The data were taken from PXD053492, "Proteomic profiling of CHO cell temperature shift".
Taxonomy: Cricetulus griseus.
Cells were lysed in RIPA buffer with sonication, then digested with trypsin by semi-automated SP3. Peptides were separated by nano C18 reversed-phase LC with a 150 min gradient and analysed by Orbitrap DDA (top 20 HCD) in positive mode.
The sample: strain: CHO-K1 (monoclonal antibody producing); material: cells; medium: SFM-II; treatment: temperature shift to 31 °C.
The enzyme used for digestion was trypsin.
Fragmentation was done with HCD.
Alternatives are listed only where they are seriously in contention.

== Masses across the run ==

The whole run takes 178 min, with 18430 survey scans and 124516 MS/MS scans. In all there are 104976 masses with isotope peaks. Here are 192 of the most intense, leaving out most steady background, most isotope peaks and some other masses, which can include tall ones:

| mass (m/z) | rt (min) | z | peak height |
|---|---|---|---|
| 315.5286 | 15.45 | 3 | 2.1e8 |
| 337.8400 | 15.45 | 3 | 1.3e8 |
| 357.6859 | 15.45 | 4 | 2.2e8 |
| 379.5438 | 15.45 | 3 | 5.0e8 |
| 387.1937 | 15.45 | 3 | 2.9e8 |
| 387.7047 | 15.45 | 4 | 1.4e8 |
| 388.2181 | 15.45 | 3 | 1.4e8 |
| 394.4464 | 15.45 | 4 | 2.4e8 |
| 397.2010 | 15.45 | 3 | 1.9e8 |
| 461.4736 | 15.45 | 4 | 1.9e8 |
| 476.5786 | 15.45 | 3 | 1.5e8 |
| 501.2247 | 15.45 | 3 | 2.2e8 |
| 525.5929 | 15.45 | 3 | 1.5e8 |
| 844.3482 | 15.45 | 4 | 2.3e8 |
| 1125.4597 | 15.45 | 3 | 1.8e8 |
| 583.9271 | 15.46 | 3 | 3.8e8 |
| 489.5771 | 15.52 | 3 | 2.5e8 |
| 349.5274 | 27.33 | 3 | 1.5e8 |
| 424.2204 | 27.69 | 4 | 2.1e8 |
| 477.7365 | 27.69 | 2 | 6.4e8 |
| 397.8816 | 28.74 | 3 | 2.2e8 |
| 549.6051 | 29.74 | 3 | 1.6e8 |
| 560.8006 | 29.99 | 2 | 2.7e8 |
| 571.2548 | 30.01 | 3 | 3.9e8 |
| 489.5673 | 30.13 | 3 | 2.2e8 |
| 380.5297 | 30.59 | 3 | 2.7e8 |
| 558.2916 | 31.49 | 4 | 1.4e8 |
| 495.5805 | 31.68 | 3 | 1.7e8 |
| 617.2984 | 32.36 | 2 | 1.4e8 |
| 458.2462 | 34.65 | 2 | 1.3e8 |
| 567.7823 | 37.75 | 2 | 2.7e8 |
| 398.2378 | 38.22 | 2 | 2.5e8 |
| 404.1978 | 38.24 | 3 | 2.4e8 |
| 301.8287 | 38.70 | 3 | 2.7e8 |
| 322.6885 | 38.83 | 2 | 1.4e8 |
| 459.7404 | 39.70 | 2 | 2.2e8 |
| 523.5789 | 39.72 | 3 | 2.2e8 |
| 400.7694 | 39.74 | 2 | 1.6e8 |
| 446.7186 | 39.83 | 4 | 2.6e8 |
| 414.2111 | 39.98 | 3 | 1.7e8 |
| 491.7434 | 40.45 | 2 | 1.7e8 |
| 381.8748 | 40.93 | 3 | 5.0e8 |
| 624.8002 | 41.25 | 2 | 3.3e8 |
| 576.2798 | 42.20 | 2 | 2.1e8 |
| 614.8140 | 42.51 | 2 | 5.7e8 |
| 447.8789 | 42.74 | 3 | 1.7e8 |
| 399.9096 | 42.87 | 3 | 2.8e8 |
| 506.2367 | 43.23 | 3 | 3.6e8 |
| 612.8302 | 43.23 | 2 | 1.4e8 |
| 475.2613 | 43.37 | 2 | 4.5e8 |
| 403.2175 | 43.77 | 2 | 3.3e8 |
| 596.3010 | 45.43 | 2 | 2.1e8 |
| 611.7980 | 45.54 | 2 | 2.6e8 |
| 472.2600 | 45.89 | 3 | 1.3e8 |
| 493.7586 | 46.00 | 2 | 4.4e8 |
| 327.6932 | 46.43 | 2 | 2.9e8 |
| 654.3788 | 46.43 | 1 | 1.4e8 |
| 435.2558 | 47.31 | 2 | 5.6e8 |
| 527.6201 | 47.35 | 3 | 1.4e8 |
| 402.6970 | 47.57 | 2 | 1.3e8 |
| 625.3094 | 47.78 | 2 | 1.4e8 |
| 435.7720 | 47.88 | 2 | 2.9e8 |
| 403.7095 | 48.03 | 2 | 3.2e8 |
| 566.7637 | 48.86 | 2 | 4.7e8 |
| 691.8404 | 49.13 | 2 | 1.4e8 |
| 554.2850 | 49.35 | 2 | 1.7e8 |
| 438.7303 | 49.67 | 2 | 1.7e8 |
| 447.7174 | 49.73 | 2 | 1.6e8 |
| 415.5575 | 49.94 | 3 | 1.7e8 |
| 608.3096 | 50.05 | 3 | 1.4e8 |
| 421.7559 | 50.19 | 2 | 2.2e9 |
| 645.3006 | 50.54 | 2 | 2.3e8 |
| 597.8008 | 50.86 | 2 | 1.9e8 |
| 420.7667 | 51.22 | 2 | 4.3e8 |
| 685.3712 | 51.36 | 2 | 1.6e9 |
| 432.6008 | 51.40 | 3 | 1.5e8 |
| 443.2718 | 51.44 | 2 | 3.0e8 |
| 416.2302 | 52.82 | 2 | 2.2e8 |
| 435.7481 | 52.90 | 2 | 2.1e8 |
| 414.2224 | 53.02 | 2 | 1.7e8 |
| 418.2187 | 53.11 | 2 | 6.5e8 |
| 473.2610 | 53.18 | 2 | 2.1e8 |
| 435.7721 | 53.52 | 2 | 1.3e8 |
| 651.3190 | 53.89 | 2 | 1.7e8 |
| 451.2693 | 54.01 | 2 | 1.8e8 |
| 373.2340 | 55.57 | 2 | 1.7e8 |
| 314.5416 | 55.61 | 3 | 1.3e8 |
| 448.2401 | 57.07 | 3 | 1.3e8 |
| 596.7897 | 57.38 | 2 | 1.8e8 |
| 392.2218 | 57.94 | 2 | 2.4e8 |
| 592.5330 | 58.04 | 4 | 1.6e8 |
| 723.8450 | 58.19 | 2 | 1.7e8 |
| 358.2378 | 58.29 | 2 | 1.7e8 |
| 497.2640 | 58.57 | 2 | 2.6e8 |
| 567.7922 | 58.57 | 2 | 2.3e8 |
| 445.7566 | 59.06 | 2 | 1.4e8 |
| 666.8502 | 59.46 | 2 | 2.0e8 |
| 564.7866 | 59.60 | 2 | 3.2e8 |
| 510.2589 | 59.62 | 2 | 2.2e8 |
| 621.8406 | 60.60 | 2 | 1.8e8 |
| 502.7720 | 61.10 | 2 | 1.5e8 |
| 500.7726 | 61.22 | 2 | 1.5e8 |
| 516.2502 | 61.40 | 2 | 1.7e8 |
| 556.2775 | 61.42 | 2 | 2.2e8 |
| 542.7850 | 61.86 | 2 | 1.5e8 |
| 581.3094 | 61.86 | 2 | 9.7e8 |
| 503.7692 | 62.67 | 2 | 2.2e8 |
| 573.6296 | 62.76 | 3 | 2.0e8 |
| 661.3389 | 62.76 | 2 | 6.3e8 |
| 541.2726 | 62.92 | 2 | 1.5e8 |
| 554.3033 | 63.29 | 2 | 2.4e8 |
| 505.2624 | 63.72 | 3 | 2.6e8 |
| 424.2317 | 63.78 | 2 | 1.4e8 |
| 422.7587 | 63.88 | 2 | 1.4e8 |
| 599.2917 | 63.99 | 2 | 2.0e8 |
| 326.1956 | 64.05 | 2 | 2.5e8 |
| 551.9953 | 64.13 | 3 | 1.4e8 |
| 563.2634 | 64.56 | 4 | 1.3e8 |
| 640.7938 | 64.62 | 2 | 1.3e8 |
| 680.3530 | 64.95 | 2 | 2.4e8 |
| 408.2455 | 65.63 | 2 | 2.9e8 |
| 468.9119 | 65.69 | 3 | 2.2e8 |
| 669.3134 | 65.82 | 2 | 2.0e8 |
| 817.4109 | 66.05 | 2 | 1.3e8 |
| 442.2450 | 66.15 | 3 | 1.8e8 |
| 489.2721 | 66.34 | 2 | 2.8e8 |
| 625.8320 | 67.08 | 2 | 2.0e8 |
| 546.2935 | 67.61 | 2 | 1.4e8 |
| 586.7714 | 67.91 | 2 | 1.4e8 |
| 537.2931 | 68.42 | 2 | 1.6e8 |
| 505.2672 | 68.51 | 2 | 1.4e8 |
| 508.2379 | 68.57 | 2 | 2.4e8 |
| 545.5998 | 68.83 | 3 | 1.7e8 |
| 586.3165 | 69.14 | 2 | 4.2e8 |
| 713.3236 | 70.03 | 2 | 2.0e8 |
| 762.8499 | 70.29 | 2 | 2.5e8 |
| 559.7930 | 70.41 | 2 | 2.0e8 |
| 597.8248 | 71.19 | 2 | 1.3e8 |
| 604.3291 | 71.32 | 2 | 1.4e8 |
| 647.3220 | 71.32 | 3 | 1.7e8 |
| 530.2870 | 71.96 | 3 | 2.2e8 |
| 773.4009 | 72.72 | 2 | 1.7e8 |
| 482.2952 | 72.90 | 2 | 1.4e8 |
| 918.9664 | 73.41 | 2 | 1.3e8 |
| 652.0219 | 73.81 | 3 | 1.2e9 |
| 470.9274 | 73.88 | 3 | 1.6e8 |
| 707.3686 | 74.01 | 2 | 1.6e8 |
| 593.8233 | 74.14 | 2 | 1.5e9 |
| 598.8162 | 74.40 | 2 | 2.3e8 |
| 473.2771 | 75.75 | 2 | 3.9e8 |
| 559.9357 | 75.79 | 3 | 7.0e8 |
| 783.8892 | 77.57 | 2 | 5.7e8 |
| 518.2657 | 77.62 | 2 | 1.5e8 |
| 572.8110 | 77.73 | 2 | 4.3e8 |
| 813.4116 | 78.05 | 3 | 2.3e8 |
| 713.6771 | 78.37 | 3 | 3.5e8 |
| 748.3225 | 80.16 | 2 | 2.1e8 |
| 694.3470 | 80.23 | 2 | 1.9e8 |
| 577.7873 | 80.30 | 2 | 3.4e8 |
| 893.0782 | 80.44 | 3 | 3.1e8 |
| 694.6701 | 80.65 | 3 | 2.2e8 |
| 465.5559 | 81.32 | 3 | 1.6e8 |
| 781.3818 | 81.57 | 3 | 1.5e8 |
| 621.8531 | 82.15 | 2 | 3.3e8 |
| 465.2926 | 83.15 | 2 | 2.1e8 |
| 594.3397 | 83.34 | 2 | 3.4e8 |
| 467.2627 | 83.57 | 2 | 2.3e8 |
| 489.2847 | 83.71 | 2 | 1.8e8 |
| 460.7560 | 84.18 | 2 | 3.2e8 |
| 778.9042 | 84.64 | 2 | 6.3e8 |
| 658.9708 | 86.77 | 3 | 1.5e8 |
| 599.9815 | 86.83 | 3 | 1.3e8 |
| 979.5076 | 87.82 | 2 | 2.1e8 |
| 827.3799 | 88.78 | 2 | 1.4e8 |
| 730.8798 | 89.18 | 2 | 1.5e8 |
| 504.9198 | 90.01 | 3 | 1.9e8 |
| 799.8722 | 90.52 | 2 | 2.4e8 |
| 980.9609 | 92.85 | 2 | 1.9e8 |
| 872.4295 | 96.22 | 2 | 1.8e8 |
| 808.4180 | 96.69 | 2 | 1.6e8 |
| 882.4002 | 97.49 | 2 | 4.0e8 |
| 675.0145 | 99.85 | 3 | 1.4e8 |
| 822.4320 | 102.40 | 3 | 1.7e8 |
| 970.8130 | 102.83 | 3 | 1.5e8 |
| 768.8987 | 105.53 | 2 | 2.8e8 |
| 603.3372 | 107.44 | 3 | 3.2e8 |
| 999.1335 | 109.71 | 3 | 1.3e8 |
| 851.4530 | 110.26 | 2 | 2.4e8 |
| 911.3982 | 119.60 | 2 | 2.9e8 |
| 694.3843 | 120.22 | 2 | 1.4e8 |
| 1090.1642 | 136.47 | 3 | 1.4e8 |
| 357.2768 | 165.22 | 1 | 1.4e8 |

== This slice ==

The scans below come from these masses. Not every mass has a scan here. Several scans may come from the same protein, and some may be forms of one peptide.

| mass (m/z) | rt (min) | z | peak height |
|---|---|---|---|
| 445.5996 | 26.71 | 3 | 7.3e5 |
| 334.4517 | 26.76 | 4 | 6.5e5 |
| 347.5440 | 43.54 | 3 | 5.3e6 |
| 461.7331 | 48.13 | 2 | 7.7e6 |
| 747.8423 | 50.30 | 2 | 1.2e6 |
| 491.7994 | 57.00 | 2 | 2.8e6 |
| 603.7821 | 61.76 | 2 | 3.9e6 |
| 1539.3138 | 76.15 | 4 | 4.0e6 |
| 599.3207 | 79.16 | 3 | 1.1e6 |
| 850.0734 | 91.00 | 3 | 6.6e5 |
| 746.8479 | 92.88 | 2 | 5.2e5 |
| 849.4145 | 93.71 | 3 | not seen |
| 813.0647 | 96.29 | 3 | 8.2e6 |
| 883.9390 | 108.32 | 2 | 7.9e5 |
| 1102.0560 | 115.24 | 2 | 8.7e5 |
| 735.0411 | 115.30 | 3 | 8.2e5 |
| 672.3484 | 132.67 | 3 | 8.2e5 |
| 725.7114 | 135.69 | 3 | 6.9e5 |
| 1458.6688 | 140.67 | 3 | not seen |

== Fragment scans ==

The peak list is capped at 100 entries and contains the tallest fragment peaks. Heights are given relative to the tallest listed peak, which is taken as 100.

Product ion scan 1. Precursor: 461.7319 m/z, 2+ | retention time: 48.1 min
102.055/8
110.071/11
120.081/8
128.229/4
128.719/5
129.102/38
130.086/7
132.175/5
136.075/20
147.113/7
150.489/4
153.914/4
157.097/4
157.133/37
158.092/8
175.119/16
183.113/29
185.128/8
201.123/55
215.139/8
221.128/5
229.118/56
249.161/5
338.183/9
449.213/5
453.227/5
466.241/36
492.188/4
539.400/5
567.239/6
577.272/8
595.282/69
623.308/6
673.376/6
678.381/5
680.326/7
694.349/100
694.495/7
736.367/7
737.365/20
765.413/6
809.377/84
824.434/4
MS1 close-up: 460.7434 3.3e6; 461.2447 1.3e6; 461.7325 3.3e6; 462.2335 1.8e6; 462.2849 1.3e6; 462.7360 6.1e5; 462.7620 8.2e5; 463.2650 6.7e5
Candidates:
- LDVEQYR, probability 0.99
From: Glycerol-3-phosphate dehydrogenase (Gpd2, G3HT22)
Ions assigned: 694.349 [y5], 809.377 [y6], 595.282 [y4], 229.118 [b2], 201.123 [a2], 466.241 [y3], 136.075 [immonium Y], 175.119 [y1], 338.183 [y2], 102.055 [immonium E], 158.092 [y1-NH3], 577.272 [y4-H2O], 449.213 [y3-NH3], 453.227 [precursor-NH3++]

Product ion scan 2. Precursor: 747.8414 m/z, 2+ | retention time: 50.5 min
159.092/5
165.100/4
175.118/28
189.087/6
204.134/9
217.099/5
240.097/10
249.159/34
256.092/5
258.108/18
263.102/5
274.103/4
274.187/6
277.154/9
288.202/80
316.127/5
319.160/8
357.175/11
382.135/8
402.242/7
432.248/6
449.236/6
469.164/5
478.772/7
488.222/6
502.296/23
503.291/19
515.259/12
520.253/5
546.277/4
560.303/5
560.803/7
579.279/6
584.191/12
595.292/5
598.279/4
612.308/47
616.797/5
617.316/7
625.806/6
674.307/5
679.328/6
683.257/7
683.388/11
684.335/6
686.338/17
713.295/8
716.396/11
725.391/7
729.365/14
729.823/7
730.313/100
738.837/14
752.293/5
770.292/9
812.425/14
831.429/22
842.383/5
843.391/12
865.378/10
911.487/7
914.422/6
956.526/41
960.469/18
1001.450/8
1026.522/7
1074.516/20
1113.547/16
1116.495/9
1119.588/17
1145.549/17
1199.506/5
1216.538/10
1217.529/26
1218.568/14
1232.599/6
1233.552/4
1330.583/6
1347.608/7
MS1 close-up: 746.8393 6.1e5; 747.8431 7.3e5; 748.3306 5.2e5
Candidates:
- (ac)-SDHSDVSLPPQDR, probability 0.99
From: Actin, cytoplasmic 1 (H671_8g19562, A0A061HWQ2)
Ions assigned: 612.308 [y5], 175.118 [y1], 1113.547 [y10], 812.425 [y7], 738.837 [precursor-H2O++], 584.191 [b5], 515.259 [y4], 865.378 [b8-H2O], 770.292 [b7], 382.135 [b3], 1026.522 [y9], 1347.608 [y12-H2O], 683.257 [b6], 911.487 [y8], 725.391 [y6], 625.806 [y11++], 1232.599 [y11-H2O], 674.307 [y12-H2O++], 469.164 [b4], 752.293 [b7-H2O], 616.797 [y11-H2O++]

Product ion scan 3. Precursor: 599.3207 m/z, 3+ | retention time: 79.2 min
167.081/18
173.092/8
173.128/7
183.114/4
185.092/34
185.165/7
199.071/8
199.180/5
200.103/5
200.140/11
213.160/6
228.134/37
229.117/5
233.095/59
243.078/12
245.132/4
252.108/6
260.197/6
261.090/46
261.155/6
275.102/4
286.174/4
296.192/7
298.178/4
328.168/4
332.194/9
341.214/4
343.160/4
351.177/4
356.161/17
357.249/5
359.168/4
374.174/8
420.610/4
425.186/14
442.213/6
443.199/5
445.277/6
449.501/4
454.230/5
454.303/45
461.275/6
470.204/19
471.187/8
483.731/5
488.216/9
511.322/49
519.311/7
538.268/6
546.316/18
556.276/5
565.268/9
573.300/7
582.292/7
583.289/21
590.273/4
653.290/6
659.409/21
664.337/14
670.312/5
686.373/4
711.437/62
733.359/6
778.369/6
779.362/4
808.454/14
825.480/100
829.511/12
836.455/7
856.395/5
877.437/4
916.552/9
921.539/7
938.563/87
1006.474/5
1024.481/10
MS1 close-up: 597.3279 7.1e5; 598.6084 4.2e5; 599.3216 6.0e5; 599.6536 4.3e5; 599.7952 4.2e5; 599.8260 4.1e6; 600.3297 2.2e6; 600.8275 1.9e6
Candidates:
- NHVVDVSESGLITIAGGK, probability 0.90
From: Glycerol-3-phosphate dehydrogenase (Gpd2, G3HT22)
Ions assigned: 659.409 [y7], 546.316 [y6], 664.337 [b6], 829.511 [y9], 1024.481 [b10], 565.268 [b5], 332.194 [y4], 916.552 [y10], 733.359 [b7-H2O], 445.277 [y5], 261.155 [y3], 252.108 [b2], 1006.474 [b10-H2O], 351.177 [b3]

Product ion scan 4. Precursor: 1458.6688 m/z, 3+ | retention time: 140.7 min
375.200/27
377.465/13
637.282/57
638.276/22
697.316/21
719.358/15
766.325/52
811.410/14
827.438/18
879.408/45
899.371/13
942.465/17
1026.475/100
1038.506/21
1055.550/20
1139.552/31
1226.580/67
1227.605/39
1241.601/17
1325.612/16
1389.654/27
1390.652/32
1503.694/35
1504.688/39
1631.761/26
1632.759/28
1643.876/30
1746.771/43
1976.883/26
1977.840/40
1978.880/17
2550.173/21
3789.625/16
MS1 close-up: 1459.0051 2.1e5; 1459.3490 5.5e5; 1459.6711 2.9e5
Candidates:
- QLETNQLDIDATLEELSVQQETEDQNYSIFLEMMEAR, probability 0.90
From: Rab-like protein 6 (Rabl6, A0A9J7JMD0)
Ions assigned: 1026.475 [y8], 1226.580 [y10], 637.282 [y5], 766.325 [y6], 879.408 [y7], 1746.771 [y14], 1504.688 [y12 13C], 1503.694 [y12], 1390.652 [y11 13C], 1139.552 [y9], 1632.759 [y13 13C], 375.200 [y3], 1389.654 [y11], 1976.883 [y16], 1631.761 [y13], 697.316 [b6-NH3], 1038.506 [b9-NH3], 1055.550 [b9], 827.438 [b7], 1241.601 [b11], 942.465 [b8], 1325.612 [b12-NH3]

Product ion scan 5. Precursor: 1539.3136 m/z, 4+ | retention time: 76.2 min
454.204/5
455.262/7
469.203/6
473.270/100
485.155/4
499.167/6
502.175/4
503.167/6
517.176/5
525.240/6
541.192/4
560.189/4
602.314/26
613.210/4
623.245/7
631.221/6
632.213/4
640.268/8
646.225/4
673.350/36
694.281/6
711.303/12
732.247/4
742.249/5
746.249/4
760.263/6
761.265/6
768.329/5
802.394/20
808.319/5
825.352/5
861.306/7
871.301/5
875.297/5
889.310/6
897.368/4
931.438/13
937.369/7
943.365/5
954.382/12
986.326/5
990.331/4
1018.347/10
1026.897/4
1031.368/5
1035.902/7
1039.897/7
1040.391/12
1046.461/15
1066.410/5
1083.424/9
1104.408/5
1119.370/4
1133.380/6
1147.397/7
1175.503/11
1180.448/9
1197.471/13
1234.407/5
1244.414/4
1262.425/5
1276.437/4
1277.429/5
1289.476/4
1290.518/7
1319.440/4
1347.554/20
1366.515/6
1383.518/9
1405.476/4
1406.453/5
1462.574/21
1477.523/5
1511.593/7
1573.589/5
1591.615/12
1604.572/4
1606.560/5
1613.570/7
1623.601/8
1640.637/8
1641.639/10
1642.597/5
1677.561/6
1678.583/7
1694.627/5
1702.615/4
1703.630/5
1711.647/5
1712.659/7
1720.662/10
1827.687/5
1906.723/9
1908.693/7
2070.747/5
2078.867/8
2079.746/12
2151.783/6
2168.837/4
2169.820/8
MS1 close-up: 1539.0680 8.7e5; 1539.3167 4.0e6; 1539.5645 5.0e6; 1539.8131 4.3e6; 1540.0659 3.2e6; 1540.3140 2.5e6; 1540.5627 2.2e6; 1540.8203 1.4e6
Candidates: not identified

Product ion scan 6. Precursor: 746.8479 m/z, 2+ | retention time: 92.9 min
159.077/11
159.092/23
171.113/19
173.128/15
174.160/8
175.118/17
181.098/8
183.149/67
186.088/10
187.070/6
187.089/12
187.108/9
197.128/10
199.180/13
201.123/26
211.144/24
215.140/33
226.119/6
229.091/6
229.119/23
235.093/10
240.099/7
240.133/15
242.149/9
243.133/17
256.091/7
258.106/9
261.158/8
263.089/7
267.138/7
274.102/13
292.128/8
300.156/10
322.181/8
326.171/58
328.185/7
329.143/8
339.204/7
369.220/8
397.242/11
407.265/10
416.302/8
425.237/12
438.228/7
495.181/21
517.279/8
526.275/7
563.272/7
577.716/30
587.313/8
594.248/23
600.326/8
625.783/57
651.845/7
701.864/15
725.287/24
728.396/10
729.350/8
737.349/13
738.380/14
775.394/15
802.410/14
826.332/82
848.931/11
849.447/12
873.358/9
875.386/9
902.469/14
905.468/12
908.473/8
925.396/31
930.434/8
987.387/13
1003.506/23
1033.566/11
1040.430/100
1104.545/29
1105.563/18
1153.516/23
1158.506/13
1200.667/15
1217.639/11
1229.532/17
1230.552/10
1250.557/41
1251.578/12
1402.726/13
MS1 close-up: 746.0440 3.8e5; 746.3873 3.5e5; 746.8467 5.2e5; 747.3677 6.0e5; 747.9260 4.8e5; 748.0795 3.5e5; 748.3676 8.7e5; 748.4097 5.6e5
Candidates:
- ELPIDVTMVC(cam)C(cam)R, probability 0.99
From: Multiple PDZ domain protein (Mpdz, A0A8C2N0K3)
Ions assigned: 1040.430 [y8], 826.332 [y6], 326.171 [int(PID)], 625.783 [y10++], 1250.557 [y10], 215.140 [a2], 925.396 [y7], 725.287 [y5], 1153.516 [y9], 594.248 [y4], 495.181 [y3], 243.133 [b2], 175.118 [y1], 425.237 [int(PIDV)], 322.181 [b3-H2O], 328.185 [int(IDV)]

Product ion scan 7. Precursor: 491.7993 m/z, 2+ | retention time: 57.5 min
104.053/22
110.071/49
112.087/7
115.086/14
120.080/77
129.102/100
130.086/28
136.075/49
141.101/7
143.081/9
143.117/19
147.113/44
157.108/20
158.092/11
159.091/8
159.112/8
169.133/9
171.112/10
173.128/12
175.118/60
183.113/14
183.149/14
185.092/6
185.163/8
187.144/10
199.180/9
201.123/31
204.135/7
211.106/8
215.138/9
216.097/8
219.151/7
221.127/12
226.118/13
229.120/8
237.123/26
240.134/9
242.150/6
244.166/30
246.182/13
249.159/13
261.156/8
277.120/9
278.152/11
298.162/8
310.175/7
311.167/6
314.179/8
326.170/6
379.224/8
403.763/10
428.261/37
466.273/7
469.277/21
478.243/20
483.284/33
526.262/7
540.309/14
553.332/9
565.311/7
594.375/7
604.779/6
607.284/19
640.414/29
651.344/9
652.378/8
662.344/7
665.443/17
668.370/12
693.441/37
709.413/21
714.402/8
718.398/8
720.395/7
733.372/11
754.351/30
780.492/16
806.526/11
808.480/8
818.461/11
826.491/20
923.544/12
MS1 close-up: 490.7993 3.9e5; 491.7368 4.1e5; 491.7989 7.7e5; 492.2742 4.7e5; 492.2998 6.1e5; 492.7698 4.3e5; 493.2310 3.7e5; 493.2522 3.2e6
Candidates:
- RWPIVGVR, probability 0.85
From: Glycerol-3-phosphate dehydrogenase (Gpd2, G3HT22)
Ions assigned: 175.118 [y1], 483.284 [precursor-NH3++], 640.414 [y6], 709.413 [b6], 826.491 [y7], 157.108 [y1-H2O], 158.092 [y1-NH3], 159.091 [immonium W], 808.480 [b7], 314.179 [y3-NH3], 112.087 [immonium R-NH3]
Likely also present: GVLRPAVLQAPQPK, charge 3, m/z 491.97; its peaks: 147.113 [y1], 244.166 [y2], 469.277 [y4], 540.309 [y5], 668.370 [y6], 693.441 [b7], 806.526 [b8]

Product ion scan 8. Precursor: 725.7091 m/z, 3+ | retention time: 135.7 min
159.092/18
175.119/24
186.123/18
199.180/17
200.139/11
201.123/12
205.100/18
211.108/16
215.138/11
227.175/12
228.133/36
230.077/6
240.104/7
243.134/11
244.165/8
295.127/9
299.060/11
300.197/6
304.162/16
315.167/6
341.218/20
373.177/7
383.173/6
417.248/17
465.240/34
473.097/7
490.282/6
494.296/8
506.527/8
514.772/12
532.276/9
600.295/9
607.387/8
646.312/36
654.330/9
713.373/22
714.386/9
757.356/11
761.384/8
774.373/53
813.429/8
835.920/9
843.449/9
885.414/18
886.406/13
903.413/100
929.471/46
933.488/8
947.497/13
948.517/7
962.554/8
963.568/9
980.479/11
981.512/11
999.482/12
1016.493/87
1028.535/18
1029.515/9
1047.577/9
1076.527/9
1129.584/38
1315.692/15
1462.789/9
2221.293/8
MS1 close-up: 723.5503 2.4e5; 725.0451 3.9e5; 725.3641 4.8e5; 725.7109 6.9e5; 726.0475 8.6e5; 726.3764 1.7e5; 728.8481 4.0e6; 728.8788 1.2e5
Candidates:
- VQSGLDLFSVLLEQNDLER, probability 0.99
From: FAS-associated death domain protein (Fadd, G3HQ71)
Ions assigned: 903.413 [y7], 1016.493 [y8], 774.373 [y6], 929.471 [b9-H2O], 1129.584 [y9], 228.133 [b2], 646.312 [y5], 175.119 [y1], 713.373 [b7], 1028.535 [b10-H2O], 885.414 [y7-H2O], 199.180 [int(LL-CO)], 417.248 [y3], 304.162 [y2], 211.108 [b2-NH3], 1315.692 [y11], 947.497 [b9], 886.406 [y7-NH3], 227.175 [int(LL)], 999.482 [y8-NH3], 243.134 [int(LE)], 215.138 [int(LE-CO)], 757.356 [y6-NH3], 200.139 [a2], 532.276 [y4], 600.295 [b6], 1029.515 [b10-NH3], 315.167 [b3], 230.077 [int(ND)]

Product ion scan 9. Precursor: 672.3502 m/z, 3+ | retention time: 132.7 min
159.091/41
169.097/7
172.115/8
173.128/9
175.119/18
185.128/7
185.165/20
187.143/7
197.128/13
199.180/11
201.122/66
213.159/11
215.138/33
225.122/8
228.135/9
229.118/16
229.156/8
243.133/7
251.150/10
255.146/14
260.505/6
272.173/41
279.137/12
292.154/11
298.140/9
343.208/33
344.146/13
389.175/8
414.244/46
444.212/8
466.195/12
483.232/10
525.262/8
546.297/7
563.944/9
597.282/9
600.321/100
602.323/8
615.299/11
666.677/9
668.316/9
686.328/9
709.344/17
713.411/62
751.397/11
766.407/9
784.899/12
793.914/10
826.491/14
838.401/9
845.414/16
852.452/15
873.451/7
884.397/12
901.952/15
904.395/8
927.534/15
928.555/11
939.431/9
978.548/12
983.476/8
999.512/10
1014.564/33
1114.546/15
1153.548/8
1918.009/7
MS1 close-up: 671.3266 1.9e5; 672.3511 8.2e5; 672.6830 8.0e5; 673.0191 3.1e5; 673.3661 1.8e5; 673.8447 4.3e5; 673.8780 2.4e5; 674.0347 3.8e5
Candidates:
- ELDSGLAESVSTLIWAAPR, probability 0.99
From: IST1 homolog (Ist1, A0A9J7K738)
Ions assigned: 600.321 [y5], 201.122 [int(LD-CO)], 713.411 [y6], 414.244 [y4], 159.091 [immonium W], 272.173 [y2], 343.208 [y3], 215.138 [a2], 1014.564 [y9], 175.119 [y1], 229.118 [int(LD)], 927.534 [y8], 255.146 [y2-NH3], 826.491 [y7], 884.397 [b9-H2O], 615.299 [b6], 292.154 [y5-NH3++], 597.282 [b6-H2O], 668.316 [b7-H2O], 686.328 [b7], 666.677 [precursor-NH3+++], 983.476 [b10-H2O], 225.122 [b2-H2O], 169.097 [int(AP)], 243.133 [b2], 185.128 [int(LA)]

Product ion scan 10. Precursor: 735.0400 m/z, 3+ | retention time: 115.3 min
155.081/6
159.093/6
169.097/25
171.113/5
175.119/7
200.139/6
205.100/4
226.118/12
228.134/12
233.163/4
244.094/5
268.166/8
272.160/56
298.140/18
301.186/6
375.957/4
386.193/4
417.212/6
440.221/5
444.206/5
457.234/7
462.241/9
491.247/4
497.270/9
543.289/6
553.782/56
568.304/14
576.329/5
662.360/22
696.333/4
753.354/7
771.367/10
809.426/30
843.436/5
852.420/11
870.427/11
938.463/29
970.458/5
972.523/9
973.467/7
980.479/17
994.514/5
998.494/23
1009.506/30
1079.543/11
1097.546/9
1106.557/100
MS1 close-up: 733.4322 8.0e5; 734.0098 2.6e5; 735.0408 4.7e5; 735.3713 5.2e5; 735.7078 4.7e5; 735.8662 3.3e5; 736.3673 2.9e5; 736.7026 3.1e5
Candidates:
- AGGTGLEQGVAGVPAEFSIWTR, probability 0.99
From: Filamin-C isoform 3 (H671_1g2304, A0A061IKT3)
Ions assigned: 1106.557 [y9], 553.782 [y9++], 272.160 [int(TGL)], 809.426 [y6], 1009.506 [y8], 938.463 [y7], 169.097 [int(PA)], 998.494 [b12], 662.360 [y5], 298.140 [int(PAE)], 980.479 [b12-H2O], 228.134 [int(GVA)], 870.427 [b10], 852.420 [b10-H2O], 1079.543 [b13-H2O], 771.367 [b9], 462.241 [y3], 1097.546 [b13], 268.166 [int(VPA)], 175.119 [y1], 753.354 [b9-H2O], 457.234 [b6], 159.093 [immonium W], 171.113 [int(GL)], 696.333 [b8-H2O]

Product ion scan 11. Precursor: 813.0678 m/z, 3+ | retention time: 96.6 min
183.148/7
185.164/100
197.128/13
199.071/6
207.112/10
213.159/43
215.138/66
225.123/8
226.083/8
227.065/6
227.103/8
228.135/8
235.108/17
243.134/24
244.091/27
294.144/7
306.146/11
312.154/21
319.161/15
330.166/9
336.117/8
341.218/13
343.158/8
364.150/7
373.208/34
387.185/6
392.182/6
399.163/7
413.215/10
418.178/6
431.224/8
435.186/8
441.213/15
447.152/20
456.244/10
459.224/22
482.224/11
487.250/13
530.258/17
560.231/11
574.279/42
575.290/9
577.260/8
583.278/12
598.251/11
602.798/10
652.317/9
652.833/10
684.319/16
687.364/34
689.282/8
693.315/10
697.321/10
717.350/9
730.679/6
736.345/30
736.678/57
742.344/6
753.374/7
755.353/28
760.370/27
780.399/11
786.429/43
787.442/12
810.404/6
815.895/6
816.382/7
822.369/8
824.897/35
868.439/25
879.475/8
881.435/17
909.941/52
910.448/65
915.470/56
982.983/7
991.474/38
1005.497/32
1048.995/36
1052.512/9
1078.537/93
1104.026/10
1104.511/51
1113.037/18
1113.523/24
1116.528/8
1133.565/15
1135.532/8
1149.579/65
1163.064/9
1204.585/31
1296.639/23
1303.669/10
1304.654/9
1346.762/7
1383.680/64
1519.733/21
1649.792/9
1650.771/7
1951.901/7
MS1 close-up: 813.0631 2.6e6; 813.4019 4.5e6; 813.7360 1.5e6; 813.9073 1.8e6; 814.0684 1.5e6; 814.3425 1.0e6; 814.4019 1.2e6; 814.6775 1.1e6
Candidates:
- LVQDYGLESEVAQHLATTYGDK, probability 0.99
From: Glycerol-3-phosphate dehydrogenase (Gpd2, G3HT22)
Ions assigned: 185.164 [a2], 910.448 [y17++ 13C], 909.941 [y17++], 1104.511 [y20-NH3++], 213.159 [b2], 991.474 [y18++], 1048.995 [y19++], 824.897 [y15++], 1005.497 [b9], 1204.585 [y11], 755.353 [y7], 760.370 [y14++], 868.439 [y8], 1519.733 [y14], 1113.037 [y20++], 881.435 [y16++], 684.319 [y6], 1133.565 [y10], 319.161 [y3], 341.218 [b3], 583.278 [y5], 482.224 [y4], 456.244 [b4], 602.798 [y11++], 1303.669 [y12], 1104.026 [y20-H2O++], 1304.654 [b12], 1116.528 [b10-H2O], 336.117 [int(DYG)], 343.158 [int(VQD)], 816.382 [y15-NH3++], 742.344 [y20+++], 815.895 [y15-H2O++], 387.185 [int(GLES)]
Likely also present: EISFAYEVLSNPEK, charge 2, m/z 813.40; its peaks: 243.134 [b2], 330.166 [b3], 373.208 [y3], 487.250 [y4], 574.279 [y5], 687.364 [y6], 786.429 [y7], 915.470 [y8], 1078.537 [y9], 1149.579 [y10], 1296.639 [y11], 1383.680 [y12]

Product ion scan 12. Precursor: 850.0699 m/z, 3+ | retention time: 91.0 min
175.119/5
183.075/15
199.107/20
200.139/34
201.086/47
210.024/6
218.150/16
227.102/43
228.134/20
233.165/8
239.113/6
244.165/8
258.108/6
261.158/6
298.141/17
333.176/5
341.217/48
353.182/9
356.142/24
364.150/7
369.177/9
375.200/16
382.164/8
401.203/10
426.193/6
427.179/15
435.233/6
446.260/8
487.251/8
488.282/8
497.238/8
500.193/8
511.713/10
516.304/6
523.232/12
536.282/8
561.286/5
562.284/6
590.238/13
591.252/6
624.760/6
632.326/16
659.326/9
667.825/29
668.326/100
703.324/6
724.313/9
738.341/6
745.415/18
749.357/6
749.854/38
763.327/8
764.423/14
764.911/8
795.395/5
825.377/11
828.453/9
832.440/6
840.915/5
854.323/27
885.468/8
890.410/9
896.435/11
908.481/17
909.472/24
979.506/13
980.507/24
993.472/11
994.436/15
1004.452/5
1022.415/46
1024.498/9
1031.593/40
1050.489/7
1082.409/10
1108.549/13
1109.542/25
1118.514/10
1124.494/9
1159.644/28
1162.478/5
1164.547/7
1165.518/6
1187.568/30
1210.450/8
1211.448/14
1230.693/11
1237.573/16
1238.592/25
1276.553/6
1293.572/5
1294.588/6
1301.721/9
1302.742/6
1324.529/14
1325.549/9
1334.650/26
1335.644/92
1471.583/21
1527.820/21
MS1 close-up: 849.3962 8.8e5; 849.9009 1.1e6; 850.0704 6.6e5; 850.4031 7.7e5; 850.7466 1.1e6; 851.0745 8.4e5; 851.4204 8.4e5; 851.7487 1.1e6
Candidates:
- EQLVTQLQWQENGPASSDTPYR selected as M+1, probability 0.45
- EQLVTQLQWQEN(deam)GPASSDTPYR, probability 0.25
- EQLVTQLQ(deam)WQENGPASSDTPYR, probability 0.05
- EQLVTQ(deam)LQWQENGPASSDTPYR, probability 0.05
From: Prolactin regulatory element-binding protein (Preb, G3GXS8)
Ions assigned under the best match: 993.472 [y9], 825.377 [y7], 353.182 [b3-H2O], 497.238 [y9++], 536.282 [y4], 1050.489 [y10], 435.233 [y3], 258.108 [b2], 738.341 [y6], 1276.553 [y12-NH3], 1293.572 [y12], 175.119 [y1]

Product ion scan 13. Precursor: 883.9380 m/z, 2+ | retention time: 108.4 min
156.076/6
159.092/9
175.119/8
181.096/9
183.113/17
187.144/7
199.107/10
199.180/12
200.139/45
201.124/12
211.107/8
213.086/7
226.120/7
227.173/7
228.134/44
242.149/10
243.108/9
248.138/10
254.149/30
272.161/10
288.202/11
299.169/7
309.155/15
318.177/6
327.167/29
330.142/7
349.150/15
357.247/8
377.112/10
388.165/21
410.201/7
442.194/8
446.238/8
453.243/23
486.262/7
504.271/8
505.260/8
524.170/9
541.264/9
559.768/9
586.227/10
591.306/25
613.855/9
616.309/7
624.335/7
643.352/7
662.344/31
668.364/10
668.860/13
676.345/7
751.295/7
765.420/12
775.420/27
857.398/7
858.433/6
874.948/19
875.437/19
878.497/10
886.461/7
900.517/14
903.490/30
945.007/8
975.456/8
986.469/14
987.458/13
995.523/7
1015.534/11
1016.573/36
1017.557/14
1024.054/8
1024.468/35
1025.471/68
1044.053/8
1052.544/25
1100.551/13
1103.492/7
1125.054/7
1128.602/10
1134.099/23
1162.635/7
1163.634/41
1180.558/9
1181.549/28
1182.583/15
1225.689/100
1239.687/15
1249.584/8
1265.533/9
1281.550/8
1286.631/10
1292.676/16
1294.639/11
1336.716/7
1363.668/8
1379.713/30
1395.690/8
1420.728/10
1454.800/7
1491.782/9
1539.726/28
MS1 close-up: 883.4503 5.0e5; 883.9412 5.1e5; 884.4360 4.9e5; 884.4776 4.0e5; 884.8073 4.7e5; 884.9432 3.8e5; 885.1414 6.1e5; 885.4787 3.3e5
Candidates:
- NLC(cam)SEFLQLASANTAK, probability 0.99
From: Actin, cytoplasmic 1 (H671_8g19562, A0A061HWQ2)
Ions assigned: 200.139 [a2], 228.134 [b2], 1163.634 [y11], 1016.573 [y10], 662.344 [y7], 903.490 [y9], 1379.713 [y13], 254.149 [int(LAS-H2O)], 1539.726 [y14], 775.420 [y8], 591.306 [y6], 388.165 [b3], 875.437 [precursor-NH3++], 874.948 [precursor-H2O++], 1292.676 [y12], 201.124 [y2-NH3], 272.161 [int(LAS)], 586.227 [b5-H2O], 377.112 [int(C(cam)SE)], 211.107 [b2-NH3], 504.271 [y5], 886.461 [y9-NH3], 486.262 [y5-H2O], 751.295 [b6]

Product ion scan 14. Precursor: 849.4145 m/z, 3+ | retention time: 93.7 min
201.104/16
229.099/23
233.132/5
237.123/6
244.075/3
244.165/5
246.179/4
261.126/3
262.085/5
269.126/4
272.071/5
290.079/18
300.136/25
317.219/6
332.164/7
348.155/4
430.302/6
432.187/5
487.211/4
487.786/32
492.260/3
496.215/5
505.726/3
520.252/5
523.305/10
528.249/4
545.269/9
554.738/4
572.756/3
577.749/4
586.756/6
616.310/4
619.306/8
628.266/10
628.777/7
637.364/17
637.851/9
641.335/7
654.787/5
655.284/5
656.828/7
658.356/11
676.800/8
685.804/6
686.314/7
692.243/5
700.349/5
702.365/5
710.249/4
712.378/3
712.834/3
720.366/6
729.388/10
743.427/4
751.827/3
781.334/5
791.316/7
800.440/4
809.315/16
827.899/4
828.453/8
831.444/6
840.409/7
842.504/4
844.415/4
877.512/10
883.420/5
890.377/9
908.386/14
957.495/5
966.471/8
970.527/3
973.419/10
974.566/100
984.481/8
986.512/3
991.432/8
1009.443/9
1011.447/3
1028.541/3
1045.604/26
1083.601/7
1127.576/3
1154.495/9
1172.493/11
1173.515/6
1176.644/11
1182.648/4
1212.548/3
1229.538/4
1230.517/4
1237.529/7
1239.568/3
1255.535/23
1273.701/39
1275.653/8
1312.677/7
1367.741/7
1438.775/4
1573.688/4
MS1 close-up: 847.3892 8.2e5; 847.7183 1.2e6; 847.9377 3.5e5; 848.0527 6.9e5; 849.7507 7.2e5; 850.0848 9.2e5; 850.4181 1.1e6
Candidates:
- EC(cam)PEGHVVTYTPMAPGNYLIAVK, probability 0.99
From: Filamin-C isoform 3 (H671_1g2304, A0A061IKT3)
Ions assigned: 974.566 [y9], 1273.701 [y12], 487.786 [y9++], 1045.604 [y10], 300.136 [int(PMA)], 229.099 [int(PM)], 1255.535 [b11-H2O], 290.079 [b2], 637.364 [y12++], 809.315 [b7], 201.104 [int(PM-CO)], 908.386 [b8], 658.356 [int(PGNYLI)], 1176.644 [y11], 1172.493 [b10], 628.266 [b11-H2O++], 523.305 [y10++], 877.512 [y8], 1154.495 [b10-H2O], 1009.443 [b9], 890.377 [b8-H2O], 545.269 [int(PGNYL)], 676.800 [b12-H2O++], 991.432 [b9-H2O], 791.316 [b7-H2O], 685.804 [b12++], 430.302 [y4], 586.756 [b10++], 317.219 [y3], 692.243 [b6-H2O], 496.215 [b9-H2O++], 520.252 [int(PEGHV)], 272.071 [b2-H2O], 432.187 [int(PGNY)], 262.085 [a2], 269.126 [int(PGN)], 710.249 [b6], 246.179 [y2], 577.749 [b10-H2O++]

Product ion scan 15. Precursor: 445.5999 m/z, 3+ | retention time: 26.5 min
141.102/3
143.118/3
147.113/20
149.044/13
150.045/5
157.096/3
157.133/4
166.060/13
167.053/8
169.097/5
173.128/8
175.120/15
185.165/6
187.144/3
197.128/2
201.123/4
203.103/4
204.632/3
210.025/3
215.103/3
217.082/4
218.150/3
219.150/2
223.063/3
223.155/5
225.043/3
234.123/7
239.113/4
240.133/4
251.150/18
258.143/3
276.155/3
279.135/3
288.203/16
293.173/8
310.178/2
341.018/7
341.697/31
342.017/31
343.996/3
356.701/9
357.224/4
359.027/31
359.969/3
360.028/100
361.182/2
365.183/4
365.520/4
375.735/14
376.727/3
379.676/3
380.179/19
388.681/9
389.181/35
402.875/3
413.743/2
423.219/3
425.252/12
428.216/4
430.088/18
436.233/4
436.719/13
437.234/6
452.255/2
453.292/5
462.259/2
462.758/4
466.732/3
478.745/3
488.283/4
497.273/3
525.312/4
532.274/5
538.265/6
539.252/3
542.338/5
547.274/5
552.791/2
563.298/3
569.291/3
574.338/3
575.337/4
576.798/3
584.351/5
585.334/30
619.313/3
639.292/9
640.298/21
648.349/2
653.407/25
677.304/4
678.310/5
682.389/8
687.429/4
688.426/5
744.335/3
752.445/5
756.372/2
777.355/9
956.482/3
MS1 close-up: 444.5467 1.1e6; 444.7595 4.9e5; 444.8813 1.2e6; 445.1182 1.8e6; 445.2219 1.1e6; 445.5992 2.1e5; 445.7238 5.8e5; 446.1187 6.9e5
Candidates:
- TVRPAKPPVVDR, probability 0.99
From: Actin, cytoplasmic 1 (H671_8g19562, A0A061HWQ2)
Ions assigned: 341.697 [y6++], 585.334 [y5], 653.407 [b6], 175.120 [y1], 375.735 [b7++], 682.389 [y6], 293.173 [y5++], 173.128 [a2], 201.123 [b2], 488.283 [y4], 525.312 [b5], 357.224 [b3]

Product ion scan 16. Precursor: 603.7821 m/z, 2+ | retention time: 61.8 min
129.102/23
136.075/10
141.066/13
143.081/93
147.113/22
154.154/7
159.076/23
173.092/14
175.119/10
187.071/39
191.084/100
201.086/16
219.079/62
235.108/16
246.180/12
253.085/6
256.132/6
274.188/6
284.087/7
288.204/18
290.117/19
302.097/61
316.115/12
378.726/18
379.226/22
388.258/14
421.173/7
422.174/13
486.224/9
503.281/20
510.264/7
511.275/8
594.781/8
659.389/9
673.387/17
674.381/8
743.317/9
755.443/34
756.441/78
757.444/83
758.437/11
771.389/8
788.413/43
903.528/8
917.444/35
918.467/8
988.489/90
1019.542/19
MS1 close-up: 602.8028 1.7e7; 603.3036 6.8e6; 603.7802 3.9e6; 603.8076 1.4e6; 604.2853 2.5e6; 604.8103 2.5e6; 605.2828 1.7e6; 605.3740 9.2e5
Candidates:
- SMAEDAVDAAVK, probability 0.99
From: Glycerol-3-phosphate dehydrogenase (Gpd2, G3HT22)
Ions assigned: 191.084 [a2], 988.489 [y10], 219.079 [b2], 788.413 [y8], 917.444 [y9], 129.102 [y1-H2O], 147.113 [y1], 503.281 [y5], 290.117 [b3], 673.387 [y7], 388.258 [y4], 246.180 [y2], 316.115 [int(AED)], 594.781 [precursor-H2O++], 771.389 [y8-NH3]

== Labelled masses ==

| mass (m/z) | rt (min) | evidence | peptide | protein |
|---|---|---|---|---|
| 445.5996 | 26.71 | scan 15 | TVRPAKPPVVDR | Actin, cytoplasmic 1 (A0A061HWQ2) |
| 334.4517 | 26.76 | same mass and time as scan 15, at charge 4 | TVRPAKPPVVDR | Actin, cytoplasmic 1 (A0A061HWQ2) |
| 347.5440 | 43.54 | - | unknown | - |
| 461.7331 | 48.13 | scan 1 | LDVEQYR | Gpd2 |
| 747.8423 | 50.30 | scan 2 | (ac)-SDHSDVSLPPQDR | Actin, cytoplasmic 1 (A0A061HWQ2) |
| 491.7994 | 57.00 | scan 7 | RWPIVGVR | Gpd2 |
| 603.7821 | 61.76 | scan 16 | SMAEDAVDAAVK | Gpd2 |
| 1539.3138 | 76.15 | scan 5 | unknown | - |
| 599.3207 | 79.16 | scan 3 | NHVVDVSESGLITIAGGK | Gpd2 |
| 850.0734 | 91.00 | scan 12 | EQLVTQLQWQENGPASSDTPYR selected as M+1 (uncertain) | Preb |
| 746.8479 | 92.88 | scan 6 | ELPIDVTMVC(cam)C(cam)R | Mpdz |
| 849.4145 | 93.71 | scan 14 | EC(cam)PEGHVVTYTPMAPGNYLIAVK | Filamin-C isoform 3 (A0A061IKT3) |
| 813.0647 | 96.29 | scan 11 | LVQDYGLESEVAQHLATTYGDK | Gpd2 |
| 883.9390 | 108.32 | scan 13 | NLC(cam)SEFLQLASANTAK | Actin, cytoplasmic 1 (A0A061HWQ2) |
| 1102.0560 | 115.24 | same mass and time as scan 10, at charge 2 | AGGTGLEQGVAGVPAEFSIWTR | Filamin-C isoform 3 (A0A061IKT3) |
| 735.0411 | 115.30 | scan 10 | AGGTGLEQGVAGVPAEFSIWTR | Filamin-C isoform 3 (A0A061IKT3) |
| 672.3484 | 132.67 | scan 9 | ELDSGLAESVSTLIWAAPR | Ist1 |
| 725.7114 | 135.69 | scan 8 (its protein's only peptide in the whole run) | VQSGLDLFSVLLEQNDLER | Fadd (rests on one peptide) |
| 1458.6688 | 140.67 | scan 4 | QLETNQLDIDATLEELSVQQETEDQNYSIFLEMMEAR | Rabl6 |

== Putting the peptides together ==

- Scans 1, 3, 7, 11 and 16: 5 peptides of Glycerol-3-phosphate dehydrogenase (Gpd2, G3HT22). These scans cover residues 129-135, 419-436, 442-453, 483-504 and 518-525 of its 727 residues.
- Scans 2, 13 and 15: 3 peptides of Actin, cytoplasmic 1 (H671_8g19562, A0A061HWQ2). These scans cover residues 2-14, 275-286 and 313-328 of its 870 residues.
- Scans 10 and 14: 2 peptides of Filamin-C isoform 3 (H671_1g2304, A0A061IKT3). These scans cover residues 2258-2279 and 2493-2515 of its 2664 residues.